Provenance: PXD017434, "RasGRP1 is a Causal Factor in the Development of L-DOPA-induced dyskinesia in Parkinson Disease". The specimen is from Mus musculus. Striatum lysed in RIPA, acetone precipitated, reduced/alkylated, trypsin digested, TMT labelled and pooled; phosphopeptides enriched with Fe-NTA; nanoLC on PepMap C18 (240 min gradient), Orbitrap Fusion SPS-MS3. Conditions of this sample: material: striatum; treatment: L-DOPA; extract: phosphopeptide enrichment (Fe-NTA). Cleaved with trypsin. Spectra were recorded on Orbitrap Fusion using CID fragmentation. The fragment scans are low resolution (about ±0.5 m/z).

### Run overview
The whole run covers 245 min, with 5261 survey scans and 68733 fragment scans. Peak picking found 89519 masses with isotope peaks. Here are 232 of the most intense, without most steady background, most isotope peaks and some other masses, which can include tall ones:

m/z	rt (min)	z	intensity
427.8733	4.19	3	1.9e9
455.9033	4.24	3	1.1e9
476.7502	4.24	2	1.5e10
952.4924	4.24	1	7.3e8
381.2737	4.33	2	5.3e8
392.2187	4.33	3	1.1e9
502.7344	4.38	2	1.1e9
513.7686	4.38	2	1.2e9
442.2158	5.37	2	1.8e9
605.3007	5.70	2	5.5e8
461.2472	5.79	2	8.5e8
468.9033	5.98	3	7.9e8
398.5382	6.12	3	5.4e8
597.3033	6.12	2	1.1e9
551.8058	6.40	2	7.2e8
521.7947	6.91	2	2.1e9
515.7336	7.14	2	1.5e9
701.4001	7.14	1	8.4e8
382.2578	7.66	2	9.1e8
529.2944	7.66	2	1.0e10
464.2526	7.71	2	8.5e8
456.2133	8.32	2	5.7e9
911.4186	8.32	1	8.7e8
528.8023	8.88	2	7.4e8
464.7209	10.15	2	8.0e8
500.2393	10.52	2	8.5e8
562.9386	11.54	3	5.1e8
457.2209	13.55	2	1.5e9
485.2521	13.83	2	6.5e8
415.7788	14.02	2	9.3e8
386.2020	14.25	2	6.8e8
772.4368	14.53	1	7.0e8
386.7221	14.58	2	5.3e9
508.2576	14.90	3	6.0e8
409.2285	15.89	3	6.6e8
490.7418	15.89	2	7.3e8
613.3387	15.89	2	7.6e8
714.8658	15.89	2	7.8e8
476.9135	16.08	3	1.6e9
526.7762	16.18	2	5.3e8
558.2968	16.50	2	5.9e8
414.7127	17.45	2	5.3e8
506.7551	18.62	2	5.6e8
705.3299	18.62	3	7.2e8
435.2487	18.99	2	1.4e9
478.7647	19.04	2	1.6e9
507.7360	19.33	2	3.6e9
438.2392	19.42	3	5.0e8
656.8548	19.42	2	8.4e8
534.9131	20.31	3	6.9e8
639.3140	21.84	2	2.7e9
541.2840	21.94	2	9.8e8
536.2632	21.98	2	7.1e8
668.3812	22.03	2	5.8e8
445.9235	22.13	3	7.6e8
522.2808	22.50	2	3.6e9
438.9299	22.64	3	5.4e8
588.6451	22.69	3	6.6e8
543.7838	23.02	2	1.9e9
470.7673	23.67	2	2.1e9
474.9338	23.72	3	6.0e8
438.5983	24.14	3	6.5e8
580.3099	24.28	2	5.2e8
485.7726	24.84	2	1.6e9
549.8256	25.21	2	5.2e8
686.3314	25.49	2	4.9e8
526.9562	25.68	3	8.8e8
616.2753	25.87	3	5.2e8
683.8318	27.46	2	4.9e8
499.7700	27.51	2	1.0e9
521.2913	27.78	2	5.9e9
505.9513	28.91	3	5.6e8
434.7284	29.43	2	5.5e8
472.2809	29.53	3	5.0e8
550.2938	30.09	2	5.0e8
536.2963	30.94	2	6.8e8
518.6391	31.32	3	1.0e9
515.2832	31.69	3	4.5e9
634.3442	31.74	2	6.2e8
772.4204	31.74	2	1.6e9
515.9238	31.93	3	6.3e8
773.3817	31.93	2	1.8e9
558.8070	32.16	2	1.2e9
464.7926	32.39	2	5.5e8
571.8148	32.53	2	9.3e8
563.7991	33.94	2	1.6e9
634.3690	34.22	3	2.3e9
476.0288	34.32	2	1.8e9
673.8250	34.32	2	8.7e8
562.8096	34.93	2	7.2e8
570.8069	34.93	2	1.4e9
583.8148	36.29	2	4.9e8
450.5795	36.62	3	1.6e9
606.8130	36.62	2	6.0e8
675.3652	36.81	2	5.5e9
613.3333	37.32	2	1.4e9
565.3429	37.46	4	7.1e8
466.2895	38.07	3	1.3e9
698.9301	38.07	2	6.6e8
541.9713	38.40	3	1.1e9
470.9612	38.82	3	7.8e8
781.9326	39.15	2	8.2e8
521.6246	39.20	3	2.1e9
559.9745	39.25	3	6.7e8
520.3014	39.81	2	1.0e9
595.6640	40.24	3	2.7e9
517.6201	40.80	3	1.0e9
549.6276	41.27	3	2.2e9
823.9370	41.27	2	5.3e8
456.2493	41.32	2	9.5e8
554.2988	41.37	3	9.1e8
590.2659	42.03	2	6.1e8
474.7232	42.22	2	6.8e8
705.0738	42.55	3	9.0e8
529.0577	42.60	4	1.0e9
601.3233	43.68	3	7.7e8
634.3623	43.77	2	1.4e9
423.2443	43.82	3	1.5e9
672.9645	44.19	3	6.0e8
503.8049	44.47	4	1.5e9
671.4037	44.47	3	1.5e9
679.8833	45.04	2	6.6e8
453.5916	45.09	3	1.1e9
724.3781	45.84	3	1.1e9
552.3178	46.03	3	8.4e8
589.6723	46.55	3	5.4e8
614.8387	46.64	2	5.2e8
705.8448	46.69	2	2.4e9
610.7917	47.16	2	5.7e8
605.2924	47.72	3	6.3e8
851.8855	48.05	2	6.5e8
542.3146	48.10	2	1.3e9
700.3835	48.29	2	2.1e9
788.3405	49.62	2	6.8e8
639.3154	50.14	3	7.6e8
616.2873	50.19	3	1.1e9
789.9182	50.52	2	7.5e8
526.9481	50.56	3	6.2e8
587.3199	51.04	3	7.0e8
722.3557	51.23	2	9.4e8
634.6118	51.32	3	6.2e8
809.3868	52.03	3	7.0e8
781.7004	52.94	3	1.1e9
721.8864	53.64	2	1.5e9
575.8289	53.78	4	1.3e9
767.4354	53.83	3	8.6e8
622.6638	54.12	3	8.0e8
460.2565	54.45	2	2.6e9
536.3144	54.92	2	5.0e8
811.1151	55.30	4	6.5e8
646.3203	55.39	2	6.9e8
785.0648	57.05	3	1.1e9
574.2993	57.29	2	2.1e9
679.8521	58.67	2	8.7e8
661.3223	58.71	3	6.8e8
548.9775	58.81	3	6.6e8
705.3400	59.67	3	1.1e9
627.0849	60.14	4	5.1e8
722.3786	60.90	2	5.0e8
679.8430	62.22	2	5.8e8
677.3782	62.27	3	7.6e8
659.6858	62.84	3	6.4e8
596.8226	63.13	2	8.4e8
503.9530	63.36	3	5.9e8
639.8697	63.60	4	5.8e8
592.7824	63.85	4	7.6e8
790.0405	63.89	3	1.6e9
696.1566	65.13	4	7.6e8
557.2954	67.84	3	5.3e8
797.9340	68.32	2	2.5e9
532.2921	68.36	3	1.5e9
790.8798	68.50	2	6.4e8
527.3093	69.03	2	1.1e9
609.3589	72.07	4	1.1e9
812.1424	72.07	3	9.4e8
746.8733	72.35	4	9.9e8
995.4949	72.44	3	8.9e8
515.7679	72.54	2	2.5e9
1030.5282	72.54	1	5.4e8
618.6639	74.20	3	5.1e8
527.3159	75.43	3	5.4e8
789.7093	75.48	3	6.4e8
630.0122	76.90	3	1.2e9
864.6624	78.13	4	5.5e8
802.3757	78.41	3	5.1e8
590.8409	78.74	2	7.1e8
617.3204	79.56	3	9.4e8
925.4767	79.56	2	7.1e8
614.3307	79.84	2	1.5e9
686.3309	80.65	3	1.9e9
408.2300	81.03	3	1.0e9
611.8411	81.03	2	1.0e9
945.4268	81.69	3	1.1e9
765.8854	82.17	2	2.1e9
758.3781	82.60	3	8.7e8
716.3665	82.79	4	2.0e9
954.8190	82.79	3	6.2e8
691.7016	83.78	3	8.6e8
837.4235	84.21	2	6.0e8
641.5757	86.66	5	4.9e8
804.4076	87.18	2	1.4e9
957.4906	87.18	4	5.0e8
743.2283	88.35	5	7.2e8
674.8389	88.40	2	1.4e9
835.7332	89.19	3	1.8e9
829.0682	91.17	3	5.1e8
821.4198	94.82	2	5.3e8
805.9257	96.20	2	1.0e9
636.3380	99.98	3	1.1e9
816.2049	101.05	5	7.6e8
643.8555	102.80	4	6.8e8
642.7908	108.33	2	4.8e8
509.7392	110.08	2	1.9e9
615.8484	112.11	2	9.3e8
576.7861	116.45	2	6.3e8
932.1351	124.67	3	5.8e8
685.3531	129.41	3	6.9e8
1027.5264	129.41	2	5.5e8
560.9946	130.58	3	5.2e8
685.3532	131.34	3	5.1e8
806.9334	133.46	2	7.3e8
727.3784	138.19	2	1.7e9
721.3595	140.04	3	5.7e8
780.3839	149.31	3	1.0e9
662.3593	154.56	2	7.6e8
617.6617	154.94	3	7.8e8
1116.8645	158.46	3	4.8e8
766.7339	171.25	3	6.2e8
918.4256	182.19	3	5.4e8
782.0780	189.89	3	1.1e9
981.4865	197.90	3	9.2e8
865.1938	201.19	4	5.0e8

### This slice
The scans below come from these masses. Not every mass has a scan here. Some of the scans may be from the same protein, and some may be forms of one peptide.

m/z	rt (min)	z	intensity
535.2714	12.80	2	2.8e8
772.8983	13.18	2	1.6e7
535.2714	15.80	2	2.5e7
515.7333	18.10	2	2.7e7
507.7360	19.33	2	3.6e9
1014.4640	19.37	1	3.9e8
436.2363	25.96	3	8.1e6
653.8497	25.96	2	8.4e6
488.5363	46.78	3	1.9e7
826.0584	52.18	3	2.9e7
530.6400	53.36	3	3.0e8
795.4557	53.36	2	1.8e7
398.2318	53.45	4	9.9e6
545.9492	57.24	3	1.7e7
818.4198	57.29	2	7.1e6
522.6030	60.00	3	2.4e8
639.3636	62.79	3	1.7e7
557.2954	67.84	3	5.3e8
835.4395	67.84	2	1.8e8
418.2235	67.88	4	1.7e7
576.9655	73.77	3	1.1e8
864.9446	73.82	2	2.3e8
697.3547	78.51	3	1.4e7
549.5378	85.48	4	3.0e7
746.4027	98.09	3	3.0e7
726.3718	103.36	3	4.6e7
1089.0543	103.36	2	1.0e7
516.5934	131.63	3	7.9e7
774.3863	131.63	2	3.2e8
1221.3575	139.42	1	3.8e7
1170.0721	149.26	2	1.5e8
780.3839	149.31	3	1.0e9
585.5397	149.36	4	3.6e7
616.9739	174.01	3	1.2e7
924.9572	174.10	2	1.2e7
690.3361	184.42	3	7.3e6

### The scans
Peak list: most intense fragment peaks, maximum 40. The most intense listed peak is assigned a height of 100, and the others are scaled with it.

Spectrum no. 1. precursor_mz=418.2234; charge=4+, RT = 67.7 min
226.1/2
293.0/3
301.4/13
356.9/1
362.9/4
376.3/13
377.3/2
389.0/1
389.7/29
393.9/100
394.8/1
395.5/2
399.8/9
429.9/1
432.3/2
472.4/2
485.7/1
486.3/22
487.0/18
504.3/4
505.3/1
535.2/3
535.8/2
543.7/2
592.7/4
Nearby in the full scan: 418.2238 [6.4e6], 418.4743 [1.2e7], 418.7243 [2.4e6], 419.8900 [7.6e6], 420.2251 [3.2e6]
ID: [TMT6plex]-TTHYGS[Phospho]LPQK[TMT6plex], probability 0.85; [TMT6plex]-TTHY[Phospho]GSLPQK[TMT6plex], probability 0.10
The doubt is over which residue is modified.
Source protein: Isoform 4 of Myelin basic protein (Mbp, P04370-4) (or a close relative)
Matched peaks under the best match:
y3^2 301.4
y1 376.3
y1+i 377.3
precursor-98^4 393.9
b5^2 395.5
b2 432.3
b7-98^2 or y2-18 486.3
y2 504.3
y2+i 505.3

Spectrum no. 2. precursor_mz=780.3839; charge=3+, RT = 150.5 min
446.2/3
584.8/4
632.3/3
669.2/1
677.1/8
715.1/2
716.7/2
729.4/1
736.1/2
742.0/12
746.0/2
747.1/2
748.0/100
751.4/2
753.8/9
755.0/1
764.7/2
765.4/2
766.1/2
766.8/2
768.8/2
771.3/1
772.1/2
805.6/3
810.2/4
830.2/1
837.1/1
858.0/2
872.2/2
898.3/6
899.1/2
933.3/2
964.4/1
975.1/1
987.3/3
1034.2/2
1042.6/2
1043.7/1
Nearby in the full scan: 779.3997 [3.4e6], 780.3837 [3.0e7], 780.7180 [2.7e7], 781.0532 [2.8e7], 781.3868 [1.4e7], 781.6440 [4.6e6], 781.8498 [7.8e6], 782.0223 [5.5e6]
ID: [TMT6plex]-FS[Phospho]WGAEGQK[TMT6plex]PGFGYGGR, probability 0.99
Source protein: Isoform 4 of Myelin basic protein (Mbp, P04370-4) (or a close relative)
Matched peaks:
b2-98 446.2
y9^2 584.8
b3-98 632.3
y11^2 677.1
b9-98^2 716.7
precursor-98^3 748.0
y8 810.2
y15^2 898.3
b6 987.3

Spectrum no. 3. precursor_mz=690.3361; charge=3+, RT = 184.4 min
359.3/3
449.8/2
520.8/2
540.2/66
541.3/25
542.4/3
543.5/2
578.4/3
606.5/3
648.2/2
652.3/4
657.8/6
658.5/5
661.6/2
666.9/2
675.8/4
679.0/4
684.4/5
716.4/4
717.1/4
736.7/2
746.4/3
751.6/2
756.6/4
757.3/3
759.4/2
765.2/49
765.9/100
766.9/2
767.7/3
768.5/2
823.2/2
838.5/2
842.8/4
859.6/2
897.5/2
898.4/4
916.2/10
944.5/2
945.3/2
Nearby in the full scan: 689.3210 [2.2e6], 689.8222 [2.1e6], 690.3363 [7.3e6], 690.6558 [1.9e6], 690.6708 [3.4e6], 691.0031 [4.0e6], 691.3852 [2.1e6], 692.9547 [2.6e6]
ID: [TMT6plex]-FS[Phospho]WGAEGQK[TMT6plex]PGFGY, probability 0.40
Source protein: Isoform 4 of Myelin basic protein (Mbp, P04370-4) (or a close relative), if the peptide is right
Matched peaks:
y5 540.2
y5+i 541.3
y9^2 606.5
b9-98^2 716.4
b10-98^2 or b9^2 765.2
b12^2 916.2

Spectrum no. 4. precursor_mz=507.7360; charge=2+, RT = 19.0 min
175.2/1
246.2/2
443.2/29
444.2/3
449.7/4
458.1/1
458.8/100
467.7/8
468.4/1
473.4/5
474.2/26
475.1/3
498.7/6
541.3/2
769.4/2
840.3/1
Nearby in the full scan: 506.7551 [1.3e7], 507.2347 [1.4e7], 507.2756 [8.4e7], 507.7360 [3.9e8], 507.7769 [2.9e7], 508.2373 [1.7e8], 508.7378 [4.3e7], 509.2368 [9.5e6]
ID: [TMT6plex]-SGS[Phospho]PMAR, probability 0.85; [TMT6plex]-S[Phospho]GSPMAR, probability 0.10
The doubt is over which residue is modified.
Source protein: Isoform 4 of Myelin basic protein (Mbp, P04370-4) (or a close relative)
Matched peaks under the best match:
y1 175.2
y2 246.2
b3-98 443.2
b3-98+i 444.2
precursor-98^2 458.8
y4 474.2
y4+i 475.1
precursor-18^2 498.7
b3 541.3
b5 769.4
b6 840.3

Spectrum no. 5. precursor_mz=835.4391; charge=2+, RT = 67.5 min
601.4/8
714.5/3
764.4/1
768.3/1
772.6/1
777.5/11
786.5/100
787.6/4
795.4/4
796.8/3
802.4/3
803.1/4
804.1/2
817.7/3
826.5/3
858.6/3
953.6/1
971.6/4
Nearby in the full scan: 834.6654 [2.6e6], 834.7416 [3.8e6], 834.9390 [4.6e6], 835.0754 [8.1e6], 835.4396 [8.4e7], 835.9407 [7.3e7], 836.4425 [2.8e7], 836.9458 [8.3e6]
ID: [TMT6plex]-TT[Phospho]HYGSLPQK[TMT6plex], probability 0.30; [TMT6plex]-T[Phospho]THYGSLPQK[TMT6plex], probability 0.30; [TMT6plex]-TTHYGS[Phospho]LPQK[TMT6plex], probability 0.25
The doubt is over which residue is modified.
Source protein: Isoform 4 of Myelin basic protein (Mbp, P04370-4) (or a close relative)
Matched peaks under the best match:
y3 601.4
precursor-98^2 786.5
precursor-18^2 826.5
b7-98 971.6

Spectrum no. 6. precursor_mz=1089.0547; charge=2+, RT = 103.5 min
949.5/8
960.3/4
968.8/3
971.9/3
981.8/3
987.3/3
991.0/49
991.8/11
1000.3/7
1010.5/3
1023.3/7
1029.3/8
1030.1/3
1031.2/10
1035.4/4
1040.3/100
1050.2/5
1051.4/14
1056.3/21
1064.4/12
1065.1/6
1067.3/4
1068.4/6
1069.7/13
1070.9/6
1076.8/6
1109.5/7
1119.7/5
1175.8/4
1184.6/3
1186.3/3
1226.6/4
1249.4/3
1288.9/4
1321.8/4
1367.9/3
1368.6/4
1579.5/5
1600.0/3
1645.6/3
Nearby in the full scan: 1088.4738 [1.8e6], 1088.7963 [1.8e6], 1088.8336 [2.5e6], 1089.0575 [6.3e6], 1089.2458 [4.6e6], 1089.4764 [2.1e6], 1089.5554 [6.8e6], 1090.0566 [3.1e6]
ID: [TMT6plex]-VIRS[Phospho]ADVS[Phospho]PTTEGVK[TMT6plex], probability 0.70; [TMT6plex]-VIRS[Phospho]ADVSPTT[Phospho]EGVK[TMT6plex], probability 0.10; [TMT6plex]-VIRS[Phospho]ADVSPT[Phospho]TEGVK[TMT6plex], probability 0.05
The doubt is over which residue is modified.
Source protein: Tripartite motif-containing protein 2 (Trim2, Q9ESN6)
Matched peaks under the best match:
y7 960.3
y8-98 1029.3
y8-98+i 1030.1
precursor-98^2 1040.3
y8-18 1109.5
y9 1226.6
y12 1579.5
b12 1645.6

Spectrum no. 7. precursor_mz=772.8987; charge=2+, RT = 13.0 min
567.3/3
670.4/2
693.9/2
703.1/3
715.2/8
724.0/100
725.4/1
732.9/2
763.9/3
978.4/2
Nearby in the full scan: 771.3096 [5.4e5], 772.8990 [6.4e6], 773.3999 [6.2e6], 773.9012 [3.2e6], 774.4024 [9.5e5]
ID: [TMT6plex]-QSRS[Phospho]PLPSHAR, probability 0.45; [TMT6plex]-QS[Phospho]RSPLPSHAR, probability 0.10
The doubt is over which residue is modified.
Source protein: Isoform 4 of Myelin basic protein (Mbp, P04370-4), if the peptide is right
Matched peaks under the best match:
y5 567.3
b4-98 670.4
precursor-98^2 724.0
precursor-18^2 763.9
b6 978.4

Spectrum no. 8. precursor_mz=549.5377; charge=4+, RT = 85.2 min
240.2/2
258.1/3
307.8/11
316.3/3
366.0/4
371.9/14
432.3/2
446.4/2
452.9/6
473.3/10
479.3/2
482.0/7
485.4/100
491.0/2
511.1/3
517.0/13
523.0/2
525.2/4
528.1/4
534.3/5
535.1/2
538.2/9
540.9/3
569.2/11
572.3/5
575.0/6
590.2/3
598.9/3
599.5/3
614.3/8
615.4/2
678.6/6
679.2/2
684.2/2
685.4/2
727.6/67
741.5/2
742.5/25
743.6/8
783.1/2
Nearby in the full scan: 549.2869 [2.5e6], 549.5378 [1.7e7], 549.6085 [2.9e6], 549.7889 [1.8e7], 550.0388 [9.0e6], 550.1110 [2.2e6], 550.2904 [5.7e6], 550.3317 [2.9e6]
ID: [TMT6plex]-AALEQPC[Carbamidomethyl]EGS[Phospho]LTRPK[TMT6plex], probability 0.75; [TMT6plex]-AALEQPC[Carbamidomethyl]EGSLT[Phospho]RPK[TMT6plex], probability 0.20
The doubt is over which residue is modified.
Source protein: Complexin-2 (Cplx2, P84086)
Matched peaks under the best match:
b4^2 307.8
b5^2 or b2 371.9
y2 473.3
y7^2 534.3
y8^2 598.9
b4 614.3
b4+i 615.4
y10^2 727.6
b5 742.5
b5+i 743.6

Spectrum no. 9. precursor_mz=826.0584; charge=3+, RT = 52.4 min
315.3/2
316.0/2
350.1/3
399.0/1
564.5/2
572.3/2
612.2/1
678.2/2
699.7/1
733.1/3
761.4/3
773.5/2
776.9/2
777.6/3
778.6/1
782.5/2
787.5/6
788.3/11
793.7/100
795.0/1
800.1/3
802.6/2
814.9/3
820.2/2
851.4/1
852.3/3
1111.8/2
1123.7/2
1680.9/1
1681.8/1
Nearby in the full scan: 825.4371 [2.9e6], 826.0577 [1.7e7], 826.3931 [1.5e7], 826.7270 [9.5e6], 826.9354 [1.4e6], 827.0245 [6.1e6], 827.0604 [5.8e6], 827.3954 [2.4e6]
ID: [TMT6plex]-SASSDTSEELNSQDS[Phospho]PK[TMT6plex]R, probability 0.85; [TMT6plex]-SASSDTSEELNS[Phospho]QDSPK[TMT6plex]R, probability 0.05
The doubt is over which residue is modified.
Source protein: Na(+)/H(+) exchange regulatory cofactor NHE-RF1 (Nherf1, P70441)
Matched peaks under the best match:
y3^2 315.3
y4-98^2 350.1
y10-18^2 733.1
b6-17 761.4
precursor-98^3 793.7

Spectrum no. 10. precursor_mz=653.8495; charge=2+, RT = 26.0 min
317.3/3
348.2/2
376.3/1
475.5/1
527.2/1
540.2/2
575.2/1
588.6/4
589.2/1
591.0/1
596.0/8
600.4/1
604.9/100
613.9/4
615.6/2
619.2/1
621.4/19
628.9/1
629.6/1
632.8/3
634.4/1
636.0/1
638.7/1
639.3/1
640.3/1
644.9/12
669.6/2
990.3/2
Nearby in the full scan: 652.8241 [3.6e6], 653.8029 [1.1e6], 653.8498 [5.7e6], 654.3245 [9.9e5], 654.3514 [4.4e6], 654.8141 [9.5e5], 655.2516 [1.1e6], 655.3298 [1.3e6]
ID: [TMT6plex]-SPGS[Phospho]GHVK[TMT6plex], probability 0.90; [TMT6plex]-S[Phospho]PGSGHVK[TMT6plex], probability 0.05
The doubt is over which residue is modified.
Source protein: Tripartite motif-containing protein 2 (Trim2, Q9ESN6)
Matched peaks under the best match:
b1 317.3
precursor-98^2 604.9
b4-17 621.4
precursor-18^2 644.9

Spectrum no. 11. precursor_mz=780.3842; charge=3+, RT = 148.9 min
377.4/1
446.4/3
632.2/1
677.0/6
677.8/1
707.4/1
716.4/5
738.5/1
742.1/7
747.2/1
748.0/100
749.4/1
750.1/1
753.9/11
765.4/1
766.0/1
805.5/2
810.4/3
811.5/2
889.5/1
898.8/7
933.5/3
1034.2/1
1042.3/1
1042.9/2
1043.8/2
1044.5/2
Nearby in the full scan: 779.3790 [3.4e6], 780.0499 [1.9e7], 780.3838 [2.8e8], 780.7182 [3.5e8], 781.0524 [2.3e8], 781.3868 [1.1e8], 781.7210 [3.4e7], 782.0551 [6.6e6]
Same precursor as scan 2, but 2 min earlier. The peaks in common include that scan's y8, y11^2 and y15^2.
ID: [TMT6plex]-FS[Phospho]WGAEGQK[TMT6plex]PGFGYGGR, probability 0.90
Source protein: Isoform 4 of Myelin basic protein (Mbp, P04370-4) (or a close relative)
Matched peaks:
b2-98 446.4
y11^2 677.0
b9-98^2 716.4
precursor-98^3 748.0
y8 810.4
y15^2 898.8

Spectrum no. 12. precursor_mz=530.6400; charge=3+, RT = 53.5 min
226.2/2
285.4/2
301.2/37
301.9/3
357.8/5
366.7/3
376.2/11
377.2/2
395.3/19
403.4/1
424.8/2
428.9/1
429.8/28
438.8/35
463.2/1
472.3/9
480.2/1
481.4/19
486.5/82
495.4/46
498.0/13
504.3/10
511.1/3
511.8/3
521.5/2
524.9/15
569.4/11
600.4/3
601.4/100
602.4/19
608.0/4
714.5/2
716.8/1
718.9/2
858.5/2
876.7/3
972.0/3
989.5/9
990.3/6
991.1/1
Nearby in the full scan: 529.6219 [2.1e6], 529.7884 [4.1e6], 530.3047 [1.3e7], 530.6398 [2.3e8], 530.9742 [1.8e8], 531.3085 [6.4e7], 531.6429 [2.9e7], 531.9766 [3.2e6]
Relative to scan 1, the neutral mass is about 79.97 Da lighter. The peaks in common include that scan's b5^2, y1, y2 and y3^2.
ID: [TMT6plex]-TTHYGSLPQK[TMT6plex], probability 0.99
Source protein: Isoform 4 of Myelin basic protein (Mbp, P04370-4) (or a close relative)
Matched peaks:
y3^2 301.2
b4^2 366.7
y1 376.2
y1+i 377.2
b5^2 395.3
y6^2 or b6-18^2 429.8
b6^2 438.8
b7-18^2 or y2-18 486.5
b7^2 495.4
y2 504.3
precursor-18^3 524.9
b3 569.4
y3 601.4
y3+i 602.4
b9^2 608.0
y4 714.5
y6 858.5
b6 876.7
b7 989.5
b7+i 990.3

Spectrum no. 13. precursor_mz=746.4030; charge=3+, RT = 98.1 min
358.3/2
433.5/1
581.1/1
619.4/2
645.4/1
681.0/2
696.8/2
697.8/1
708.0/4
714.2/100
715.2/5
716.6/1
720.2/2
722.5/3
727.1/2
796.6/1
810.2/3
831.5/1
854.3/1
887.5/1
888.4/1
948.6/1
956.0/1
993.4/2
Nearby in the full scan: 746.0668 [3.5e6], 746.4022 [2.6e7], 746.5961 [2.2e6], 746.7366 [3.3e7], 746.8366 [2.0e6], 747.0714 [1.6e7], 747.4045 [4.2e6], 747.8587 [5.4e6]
ID: [TMT6plex]-HLS[Phospho]K[TMT6plex]GVEAEEWGK[TMT6plex], probability 0.99
Source protein: Isoform 6 of Dynamin-1-like protein (Dnm1l, Q8K1M6-6) (or a close relative)
Matched peaks:
b9-98^2 696.8
precursor-98^3 714.2
b10^2 810.2

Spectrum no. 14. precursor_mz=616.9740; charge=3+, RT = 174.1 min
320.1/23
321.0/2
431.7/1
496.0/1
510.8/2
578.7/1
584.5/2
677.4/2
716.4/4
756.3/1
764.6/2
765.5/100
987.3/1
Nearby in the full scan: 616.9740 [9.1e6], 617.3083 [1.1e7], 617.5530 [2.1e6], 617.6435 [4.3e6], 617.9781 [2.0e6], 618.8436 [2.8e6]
ID: [TMT6plex]-FS[Phospho]WGAEGQK[TMT6plex]PGF, probability 0.90
Source protein: Isoform 4 of Myelin basic protein (Mbp, P04370-4) (or a close relative)
Matched peaks:
y3 320.1
precursor-98^3 584.5
y4 677.4
b9-98^2 716.4
b9^2 765.5
b6 987.3

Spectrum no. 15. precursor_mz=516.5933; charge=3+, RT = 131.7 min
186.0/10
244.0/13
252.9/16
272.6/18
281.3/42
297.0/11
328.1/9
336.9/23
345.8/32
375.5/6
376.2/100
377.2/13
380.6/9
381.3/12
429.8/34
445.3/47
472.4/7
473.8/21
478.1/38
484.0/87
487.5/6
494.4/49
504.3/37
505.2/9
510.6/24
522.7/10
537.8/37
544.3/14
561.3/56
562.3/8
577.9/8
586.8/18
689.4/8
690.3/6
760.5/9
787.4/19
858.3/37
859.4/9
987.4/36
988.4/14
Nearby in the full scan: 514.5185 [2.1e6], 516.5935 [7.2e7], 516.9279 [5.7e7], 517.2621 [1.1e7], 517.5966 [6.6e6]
ID: [TMT6plex]-FS[Phospho]WGAEGQK[TMT6plex], probability 0.99
Source protein: Isoform 4 of Myelin basic protein (Mbp, P04370-4) (or a close relative)
Matched peaks:
y2^2 252.9
y3^2 281.3
y4-18^2 336.9
y4^2 345.8
y1 376.2
b5-98^2 380.6
y5^2 381.3
b5^2 429.8
b6-98^2 445.3
b7-98^2 473.8
precursor-98^3 484.0
b6^2 494.4
y2 504.3
y2+i 505.2
precursor-18^3 510.6
b7^2 522.7
b8-98^2 537.8
y3-17 or b2 544.3
y3 561.3
y3+i 562.3
b8^2 or y8^2 586.8
b4-98 689.4
b4 787.4
b5 858.3
b5+i 859.4
b6 987.4
b6+i 988.4

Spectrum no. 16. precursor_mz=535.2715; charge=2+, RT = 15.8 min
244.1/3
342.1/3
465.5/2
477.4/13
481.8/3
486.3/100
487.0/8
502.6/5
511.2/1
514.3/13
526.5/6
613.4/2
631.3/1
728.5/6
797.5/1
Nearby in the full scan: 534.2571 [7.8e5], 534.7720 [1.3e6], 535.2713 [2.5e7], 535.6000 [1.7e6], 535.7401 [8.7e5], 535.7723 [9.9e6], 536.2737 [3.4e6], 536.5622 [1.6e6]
ID: [TMT6plex]-LGGRDS[Phospho]R, probability 0.99
Source protein: Isoform 4 of Myelin basic protein (Mbp, P04370-4) (or a close relative)
Matched peaks:
y2-98 244.1
y2 342.1
precursor-98^2 486.3
precursor-18^2 526.5
b4 613.4
b5 728.5
b6-98 797.5

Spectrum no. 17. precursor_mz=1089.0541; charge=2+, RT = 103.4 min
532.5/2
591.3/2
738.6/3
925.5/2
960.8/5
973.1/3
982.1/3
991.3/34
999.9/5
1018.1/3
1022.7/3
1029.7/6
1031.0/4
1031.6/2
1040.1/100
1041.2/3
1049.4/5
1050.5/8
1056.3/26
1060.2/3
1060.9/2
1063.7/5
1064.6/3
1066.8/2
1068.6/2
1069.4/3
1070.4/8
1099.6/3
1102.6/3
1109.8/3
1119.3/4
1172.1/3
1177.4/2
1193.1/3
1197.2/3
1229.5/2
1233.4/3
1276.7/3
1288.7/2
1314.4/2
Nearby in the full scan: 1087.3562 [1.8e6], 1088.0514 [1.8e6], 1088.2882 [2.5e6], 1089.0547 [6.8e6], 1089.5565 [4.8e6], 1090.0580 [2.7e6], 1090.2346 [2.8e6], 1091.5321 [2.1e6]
ID: [TMT6plex]-VIRS[Phospho]ADVS[Phospho]PTTEGVK[TMT6plex], probability 0.80
Source protein: Tripartite motif-containing protein 2 (Trim2, Q9ESN6), if the peptide is right
Matched peaks:
b5-98 738.6
y8-98 1029.7
precursor-98^2 1040.1
b7 1050.5

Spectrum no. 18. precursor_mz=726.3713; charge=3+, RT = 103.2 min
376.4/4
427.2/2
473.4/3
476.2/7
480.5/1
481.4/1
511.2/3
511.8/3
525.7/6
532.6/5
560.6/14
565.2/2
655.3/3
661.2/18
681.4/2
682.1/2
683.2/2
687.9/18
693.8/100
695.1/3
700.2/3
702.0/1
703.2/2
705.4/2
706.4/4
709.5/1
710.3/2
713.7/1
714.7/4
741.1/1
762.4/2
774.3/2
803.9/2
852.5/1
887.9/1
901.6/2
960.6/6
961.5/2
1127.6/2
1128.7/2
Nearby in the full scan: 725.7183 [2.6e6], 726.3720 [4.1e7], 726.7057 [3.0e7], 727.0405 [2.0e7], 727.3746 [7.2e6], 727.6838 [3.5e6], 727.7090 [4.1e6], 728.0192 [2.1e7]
ID: [TMT6plex]-VIRS[Phospho]ADVS[Phospho]PTTEGVK[TMT6plex], probability 0.99
Source protein: Tripartite motif-containing protein 2 (Trim2, Q9ESN6)
Matched peaks:
y1 376.4
b7^2 525.7
y3 532.6
b8-98^2 560.6
y4 661.2
precursor-98^3 693.8
b11-98^2 710.3
y5 762.4
b12-98^2 774.3
b14^2 901.6
y7 960.6
y7+i 961.5
y8 1127.6

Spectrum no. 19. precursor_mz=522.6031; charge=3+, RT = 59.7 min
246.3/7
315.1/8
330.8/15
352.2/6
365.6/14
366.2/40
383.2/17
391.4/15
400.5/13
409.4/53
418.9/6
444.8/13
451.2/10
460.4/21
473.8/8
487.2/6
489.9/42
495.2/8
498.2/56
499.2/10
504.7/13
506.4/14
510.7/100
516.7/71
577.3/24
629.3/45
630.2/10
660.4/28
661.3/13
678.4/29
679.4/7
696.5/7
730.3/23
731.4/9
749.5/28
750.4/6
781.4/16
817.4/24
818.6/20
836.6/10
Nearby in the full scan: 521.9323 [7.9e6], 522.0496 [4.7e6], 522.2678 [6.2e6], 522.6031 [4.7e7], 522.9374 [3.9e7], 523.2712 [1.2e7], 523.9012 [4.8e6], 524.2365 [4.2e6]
ID: [TMT6plex]-YLATASTMDHAR, probability 0.99
Source protein: Isoform 4 of Myelin basic protein (Mbp, P04370-4) (or a close relative)
Matched peaks:
y2 246.3
y5^2 315.1
y6^2 365.6
y3 383.2
y7^2 409.4
b6^2 418.9
y8^2 444.8
b7-18^2 460.4
y9^2 495.2
y4 498.2
y4+i 499.2
b2 506.4
precursor-18^3 516.7
b3 577.3
y5 629.3
y5+i 630.2
b4-18 660.4
b4-18+i 661.3
b4 678.4
b4+i 679.4
b11^2 696.5
y6 730.3
y6+i 731.4
b5 749.5
b5+i 750.4
y7 817.4

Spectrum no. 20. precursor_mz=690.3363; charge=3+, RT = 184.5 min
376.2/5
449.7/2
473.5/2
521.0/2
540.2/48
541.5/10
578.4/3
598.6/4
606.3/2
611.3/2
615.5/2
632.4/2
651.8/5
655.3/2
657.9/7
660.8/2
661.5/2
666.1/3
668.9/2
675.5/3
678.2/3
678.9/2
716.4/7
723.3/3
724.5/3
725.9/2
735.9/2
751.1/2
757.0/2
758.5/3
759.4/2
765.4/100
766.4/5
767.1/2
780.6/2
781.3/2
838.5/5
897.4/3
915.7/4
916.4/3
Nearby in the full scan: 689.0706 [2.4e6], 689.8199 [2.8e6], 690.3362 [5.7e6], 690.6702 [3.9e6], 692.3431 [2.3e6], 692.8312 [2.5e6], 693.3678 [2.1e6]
Against scan 14, the neutral mass is about 220.09 Da heavier. Shared peaks include scan 14's b9^2. Moved by the same mass: that scan's y3 to 540.2 (y5 here), y4 to 897.4 (y6 here).
ID: [TMT6plex]-FS[Phospho]WGAEGQK[TMT6plex]PGFGY, probability 0.55
Source protein: Isoform 4 of Myelin basic protein (Mbp, P04370-4) (or a close relative), if the peptide is right
Matched peaks:
y5 540.2
y8^2 541.5
y9^2 606.3
b3-98 632.4
b9-98^2 716.4
b9^2 765.4
y6 897.4

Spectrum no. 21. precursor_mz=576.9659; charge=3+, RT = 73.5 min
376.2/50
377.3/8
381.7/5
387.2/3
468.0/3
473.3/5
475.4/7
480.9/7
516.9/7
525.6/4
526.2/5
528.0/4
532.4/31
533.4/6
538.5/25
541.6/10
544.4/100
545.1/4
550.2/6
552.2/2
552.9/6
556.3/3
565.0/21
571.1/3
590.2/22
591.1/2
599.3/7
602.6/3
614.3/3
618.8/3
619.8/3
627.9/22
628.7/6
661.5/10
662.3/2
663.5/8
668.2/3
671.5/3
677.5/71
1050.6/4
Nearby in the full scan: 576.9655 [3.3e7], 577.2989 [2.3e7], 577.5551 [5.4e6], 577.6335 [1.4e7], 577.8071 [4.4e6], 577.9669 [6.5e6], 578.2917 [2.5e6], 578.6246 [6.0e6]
Against scan 18, this peptide measures about 448.22 Da lighter. Recurring here: that scan's y1, y3 and y4. Moved by the same mass, divided by the ion's charge: that scan's b14^2 to 677.5 (b11^2 here).
ID: [TMT6plex]-SADVS[Phospho]PTTEGVK[TMT6plex], probability 0.95
Source protein: Tripartite motif-containing protein 2 (Trim2, Q9ESN6)
Matched peaks:
y1 376.2
y1+i 377.3
y7^2 480.9
y3 532.4
y3+i 533.4
precursor-98^3 544.4
b9-18^2 590.2
b9^2 599.3
b10^2 627.9
y4 661.5
y4+i 662.3
b11^2 677.5

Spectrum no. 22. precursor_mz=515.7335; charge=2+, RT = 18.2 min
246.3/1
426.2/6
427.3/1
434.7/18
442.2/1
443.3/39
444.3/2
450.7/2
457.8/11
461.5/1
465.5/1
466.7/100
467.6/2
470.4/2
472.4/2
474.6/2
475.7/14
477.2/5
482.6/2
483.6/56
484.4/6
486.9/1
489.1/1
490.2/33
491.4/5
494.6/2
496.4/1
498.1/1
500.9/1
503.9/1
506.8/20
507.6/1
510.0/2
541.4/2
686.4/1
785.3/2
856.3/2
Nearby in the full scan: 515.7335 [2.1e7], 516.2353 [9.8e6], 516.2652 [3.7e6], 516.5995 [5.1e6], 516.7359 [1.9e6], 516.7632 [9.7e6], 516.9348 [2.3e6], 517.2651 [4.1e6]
ID: [TMT6plex]-SGS[Phospho]PM[Oxidation]AR, probability 0.80; [TMT6plex]-S[Phospho]GSPM[Oxidation]AR, probability 0.05
The doubt is over which residue is modified.
Source protein: Isoform 4 of Myelin basic protein (Mbp, P04370-4) (or a close relative)
Matched peaks under the best match:
b3-98 443.3
b3-98+i 444.3
precursor-98^2 466.7
y4 490.2
precursor-18^2 506.8
b5 785.3

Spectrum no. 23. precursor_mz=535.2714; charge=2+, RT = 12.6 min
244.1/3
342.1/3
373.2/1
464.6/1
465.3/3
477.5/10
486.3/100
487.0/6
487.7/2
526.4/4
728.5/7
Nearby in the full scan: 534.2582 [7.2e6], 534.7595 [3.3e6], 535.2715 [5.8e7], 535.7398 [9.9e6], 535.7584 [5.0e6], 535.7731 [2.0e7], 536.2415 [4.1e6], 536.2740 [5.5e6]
ID: [TMT6plex]-LGGRDS[Phospho]R, probability 0.60
Source protein: Isoform 4 of Myelin basic protein (Mbp, P04370-4) (or a close relative), if the peptide is right
Matched peaks:
y2-98 244.1
y2 342.1
precursor-98^2 486.3
precursor-18^2 526.4
b5 728.5

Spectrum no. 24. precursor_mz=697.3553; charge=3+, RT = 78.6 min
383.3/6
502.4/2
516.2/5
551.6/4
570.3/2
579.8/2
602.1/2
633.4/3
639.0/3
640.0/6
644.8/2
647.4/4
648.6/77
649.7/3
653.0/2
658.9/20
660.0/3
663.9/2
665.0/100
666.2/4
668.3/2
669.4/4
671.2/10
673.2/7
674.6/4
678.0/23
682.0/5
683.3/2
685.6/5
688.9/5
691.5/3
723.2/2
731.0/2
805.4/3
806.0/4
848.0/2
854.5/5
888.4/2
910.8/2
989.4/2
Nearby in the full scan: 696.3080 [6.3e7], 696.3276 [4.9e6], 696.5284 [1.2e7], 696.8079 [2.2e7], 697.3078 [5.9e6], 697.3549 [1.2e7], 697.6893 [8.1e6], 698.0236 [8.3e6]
ID: [TMT6plex]-S[Phospho]K[TMT6plex]YLATASTMDHAR, probability 0.60; [TMT6plex]-SK[TMT6plex]Y[Phospho]LATASTMDHAR, probability 0.20; [TMT6plex]-SK[TMT6plex]YLAT[Phospho]ASTMDHAR, probability 0.05
The doubt is over which residue is modified.
Source protein: Isoform 4 of Myelin basic protein (Mbp, P04370-4) (or a close relative)
Matched peaks under the best match:
y3 383.3
precursor-98^3 665.0
precursor-18^3 691.5
b11-98^2 805.4
b11^2 854.5
y8 888.4

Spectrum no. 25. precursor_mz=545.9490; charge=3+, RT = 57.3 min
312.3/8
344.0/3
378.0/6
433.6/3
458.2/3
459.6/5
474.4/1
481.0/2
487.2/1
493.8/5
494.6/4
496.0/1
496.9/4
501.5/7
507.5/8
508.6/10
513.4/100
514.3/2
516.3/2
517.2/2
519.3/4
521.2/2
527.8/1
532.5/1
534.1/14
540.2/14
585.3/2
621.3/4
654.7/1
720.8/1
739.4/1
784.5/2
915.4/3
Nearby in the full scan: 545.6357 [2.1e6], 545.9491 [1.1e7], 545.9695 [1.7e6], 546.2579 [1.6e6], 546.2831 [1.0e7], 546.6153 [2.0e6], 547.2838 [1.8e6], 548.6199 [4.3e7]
ID: [TMT6plex]-RPAS[Phospho]MYSTGK[TMT6plex], probability 0.99
Source protein: Tripartite motif-containing protein 2 (Trim2, Q9ESN6)
Matched peaks:
b4-98^2 312.3
b5-98^2 378.0
y6^2 458.2
b6-98^2 459.6
b6^2 508.6
precursor-98^3 513.4
y3-18 516.3
y3 534.1
precursor-18^3 540.2
y4 621.3
y6 915.4

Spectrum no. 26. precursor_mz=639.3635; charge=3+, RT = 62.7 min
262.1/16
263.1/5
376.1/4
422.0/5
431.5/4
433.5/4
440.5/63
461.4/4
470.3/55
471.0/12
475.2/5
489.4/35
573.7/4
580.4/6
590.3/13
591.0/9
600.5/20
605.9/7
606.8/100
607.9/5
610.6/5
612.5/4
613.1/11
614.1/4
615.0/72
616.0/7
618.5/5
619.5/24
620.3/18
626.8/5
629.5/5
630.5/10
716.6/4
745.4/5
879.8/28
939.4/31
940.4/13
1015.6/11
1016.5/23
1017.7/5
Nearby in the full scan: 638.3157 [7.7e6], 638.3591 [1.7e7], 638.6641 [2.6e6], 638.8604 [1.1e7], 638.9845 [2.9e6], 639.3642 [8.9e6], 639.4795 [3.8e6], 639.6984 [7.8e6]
ID: [TMT6plex]-IVTPRT[Phospho]PPPSQGK[TMT6plex], probability 0.60; [TMT6plex]-IVT[Phospho]PRTPPPSQGK[TMT6plex], probability 0.40
The doubt is over which residue is modified.
Source protein: Isoform 4 of Myelin basic protein (Mbp, P04370-4) (or a close relative)
Matched peaks under the best match:
y1 376.1
y6^2 422.0
b6-98^2 440.5
y7-18^2 461.4
y7^2 470.3
b6^2 489.4
y9-98^2 590.3
precursor-98^3 606.8
a4 612.5
b10-98^2 629.5
y5 745.4
y7 939.4
y7+i 940.4

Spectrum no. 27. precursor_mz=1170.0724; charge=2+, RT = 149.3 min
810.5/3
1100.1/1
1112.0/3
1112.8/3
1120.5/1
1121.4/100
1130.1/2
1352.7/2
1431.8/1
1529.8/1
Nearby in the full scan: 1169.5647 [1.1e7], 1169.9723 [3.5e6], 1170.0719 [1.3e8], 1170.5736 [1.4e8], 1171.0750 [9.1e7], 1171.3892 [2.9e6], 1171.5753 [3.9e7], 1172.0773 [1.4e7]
ID: [TMT6plex]-FS[Phospho]WGAEGQK[TMT6plex]PGFGYGGR, probability 0.60
Source protein: Isoform 4 of Myelin basic protein (Mbp, P04370-4) (or a close relative), if the peptide is right
Matched peaks:
y8 810.5
precursor-98^2 1121.4
y11 1352.7
b9-98 1431.8
b9 1529.8

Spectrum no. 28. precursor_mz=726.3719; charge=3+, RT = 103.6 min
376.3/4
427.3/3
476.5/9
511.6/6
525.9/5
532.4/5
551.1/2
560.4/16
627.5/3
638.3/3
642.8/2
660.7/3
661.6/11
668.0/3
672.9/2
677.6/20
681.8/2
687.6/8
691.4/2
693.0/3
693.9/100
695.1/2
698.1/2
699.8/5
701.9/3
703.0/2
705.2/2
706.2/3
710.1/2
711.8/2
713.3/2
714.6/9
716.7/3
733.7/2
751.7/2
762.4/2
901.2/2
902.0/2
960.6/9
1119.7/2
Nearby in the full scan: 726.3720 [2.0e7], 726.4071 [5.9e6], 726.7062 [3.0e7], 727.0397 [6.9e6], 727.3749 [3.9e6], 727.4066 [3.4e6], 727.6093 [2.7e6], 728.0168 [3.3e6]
Same precursor as scan 18 and at about the same time. Recurring here: scan 18's b7^2, y1, y3, y4 and y7.
ID: [TMT6plex]-VIRS[Phospho]ADVS[Phospho]PTTEGVK[TMT6plex], probability 0.99
Source protein: Tripartite motif-containing protein 2 (Trim2, Q9ESN6)
Matched peaks:
y1 376.3
b6-98^2 427.3
b6^2 476.5
b7^2 525.9
y3 532.4
b8-98^2 560.4
y4 661.6
precursor-98^3 693.9
y7 960.6
b8-98 1119.7

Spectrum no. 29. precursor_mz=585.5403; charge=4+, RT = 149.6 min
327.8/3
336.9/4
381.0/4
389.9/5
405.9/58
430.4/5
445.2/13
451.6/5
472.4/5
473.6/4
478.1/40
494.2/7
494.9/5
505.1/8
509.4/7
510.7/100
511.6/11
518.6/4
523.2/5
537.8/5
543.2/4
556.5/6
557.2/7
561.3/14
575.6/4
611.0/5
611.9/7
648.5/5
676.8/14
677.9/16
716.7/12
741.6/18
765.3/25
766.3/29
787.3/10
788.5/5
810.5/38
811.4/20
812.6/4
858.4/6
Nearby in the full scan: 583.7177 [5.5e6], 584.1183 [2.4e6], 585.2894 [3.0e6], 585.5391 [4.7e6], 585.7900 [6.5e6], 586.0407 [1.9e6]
Against scan 15, the neutral mass is about 791.37 Da heavier. Recurring here: that scan's b4 and b5. Shifted by that mass, divided by the ion's charge: that scan's y2^2 to 648.5 (y10^2 here), y3^2 to 676.8 (y11^2 here), y4^2 to 741.6 (y12^2 here).
ID: [TMT6plex]-FS[Phospho]WGAEGQK[TMT6plex]PGFGYGGR, probability 0.90
Source protein: Isoform 4 of Myelin basic protein (Mbp, P04370-4) (or a close relative)
Matched peaks:
y8^2 405.9
y5 509.4
precursor-98^4 561.3
y10^2 648.5
y11^2 676.8
b9-98^2 716.7
y12^2 741.6
b9^2 or b10-98^2 765.3
b4 787.3
b4+i 788.5
y8 810.5
y8+i 811.4
b5 858.4

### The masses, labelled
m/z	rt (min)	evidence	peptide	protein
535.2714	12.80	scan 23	[TMT6plex]-LGGRDS[Phospho]R (uncertain)	Mbp (or a close relative), if the peptide is right
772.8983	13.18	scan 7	[TMT6plex]-QSRS[Phospho]PLPSHAR (only a guess)	Mbp, if the peptide is right
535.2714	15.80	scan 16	[TMT6plex]-LGGRDS[Phospho]R	Mbp (or a close relative)
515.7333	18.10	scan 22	[TMT6plex]-SGS[Phospho]PM[Oxidation]AR (site uncertain)	Mbp (or a close relative)
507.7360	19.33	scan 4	[TMT6plex]-SGS[Phospho]PMAR (site uncertain)	Mbp (or a close relative)
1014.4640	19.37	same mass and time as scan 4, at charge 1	[TMT6plex]-SGS[Phospho]PMAR (site uncertain)	Mbp (or a close relative)
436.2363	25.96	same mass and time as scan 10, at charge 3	[TMT6plex]-SPGS[Phospho]GHVK[TMT6plex] (site uncertain)	Trim2
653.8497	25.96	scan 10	[TMT6plex]-SPGS[Phospho]GHVK[TMT6plex] (site uncertain)	Trim2
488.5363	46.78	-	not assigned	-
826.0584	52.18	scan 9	[TMT6plex]-SASSDTSEELNSQDS[Phospho]PK[TMT6plex]R (site uncertain)	Nherf1
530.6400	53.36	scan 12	[TMT6plex]-TTHYGSLPQK[TMT6plex]	Mbp (or a close relative)
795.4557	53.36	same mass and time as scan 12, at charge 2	[TMT6plex]-TTHYGSLPQK[TMT6plex]	Mbp (or a close relative)
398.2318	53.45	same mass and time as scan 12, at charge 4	[TMT6plex]-TTHYGSLPQK[TMT6plex]	Mbp (or a close relative)
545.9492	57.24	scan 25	[TMT6plex]-RPAS[Phospho]MYSTGK[TMT6plex]	Trim2
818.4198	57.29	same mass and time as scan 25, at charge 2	[TMT6plex]-RPAS[Phospho]MYSTGK[TMT6plex]	Trim2
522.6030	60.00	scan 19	[TMT6plex]-YLATASTMDHAR	Mbp (or a close relative)
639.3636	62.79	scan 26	[TMT6plex]-IVTPRT[Phospho]PPPSQGK[TMT6plex] (site uncertain)	Mbp (or a close relative)
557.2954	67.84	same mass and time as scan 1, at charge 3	[TMT6plex]-TTHYGS[Phospho]LPQK[TMT6plex] (site uncertain)	Mbp (or a close relative)
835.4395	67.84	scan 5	[TMT6plex]-TT[Phospho]HYGSLPQK[TMT6plex] (site uncertain)	Mbp (or a close relative)
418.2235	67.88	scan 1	[TMT6plex]-TTHYGS[Phospho]LPQK[TMT6plex] (site uncertain)	Mbp (or a close relative)
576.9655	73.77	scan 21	[TMT6plex]-SADVS[Phospho]PTTEGVK[TMT6plex]	Trim2
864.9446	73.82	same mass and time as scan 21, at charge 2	[TMT6plex]-SADVS[Phospho]PTTEGVK[TMT6plex]	Trim2
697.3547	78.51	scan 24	[TMT6plex]-S[Phospho]K[TMT6plex]YLATASTMDHAR (site uncertain)	Mbp (or a close relative)
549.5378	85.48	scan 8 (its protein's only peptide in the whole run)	[TMT6plex]-AALEQPC[Carbamidomethyl]EGS[Phospho]LTRPK[TMT6plex] (site uncertain)	Cplx2 (rests on one peptide)
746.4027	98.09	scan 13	[TMT6plex]-HLS[Phospho]K[TMT6plex]GVEAEEWGK[TMT6plex]	Dnm1l (or a close relative)
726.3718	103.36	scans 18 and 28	[TMT6plex]-VIRS[Phospho]ADVS[Phospho]PTTEGVK[TMT6plex]	Trim2
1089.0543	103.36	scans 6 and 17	[TMT6plex]-VIRS[Phospho]ADVS[Phospho]PTTEGVK[TMT6plex] (uncertain)	Trim2, if the peptide is right
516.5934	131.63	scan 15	[TMT6plex]-FS[Phospho]WGAEGQK[TMT6plex]	Mbp (or a close relative)
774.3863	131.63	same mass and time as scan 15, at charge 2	[TMT6plex]-FS[Phospho]WGAEGQK[TMT6plex]	Mbp (or a close relative)
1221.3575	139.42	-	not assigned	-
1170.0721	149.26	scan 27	[TMT6plex]-FS[Phospho]WGAEGQK[TMT6plex]PGFGYGGR (uncertain)	Mbp (or a close relative), if the peptide is right
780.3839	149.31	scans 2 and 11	[TMT6plex]-FS[Phospho]WGAEGQK[TMT6plex]PGFGYGGR	Mbp (or a close relative)
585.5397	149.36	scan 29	[TMT6plex]-FS[Phospho]WGAEGQK[TMT6plex]PGFGYGGR	Mbp (or a close relative)
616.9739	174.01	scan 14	[TMT6plex]-FS[Phospho]WGAEGQK[TMT6plex]PGF	Mbp (or a close relative)
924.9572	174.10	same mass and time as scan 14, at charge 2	[TMT6plex]-FS[Phospho]WGAEGQK[TMT6plex]PGF	Mbp (or a close relative)
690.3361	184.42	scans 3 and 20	[TMT6plex]-FS[Phospho]WGAEGQK[TMT6plex]PGFGY (uncertain)	Mbp (or a close relative), if the peptide is right

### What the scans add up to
- Scans 1, 2, 4, 5, 11, 12, 14, 15, 16, 19, 22, 24, 26 and 29: 9 peptides of Isoform 4 of Myelin basic protein (Mbp, P04370-4). These scans cover residues 11-24, 89-98, 117-129, 138-154 and 181-194 of its 195 residues. Each could also come from a close relative. Scans 3, 7, 20, 23 and 27 may belong here too.
- Scans 6, 10, 18, 21, 25 and 28: 4 peptides of Tripartite motif-containing protein 2 (Trim2, Q9ESN6). These scans cover residues 421-435, 440-447 and 453-462 of its 744 residues. Scan 17 may belong here too.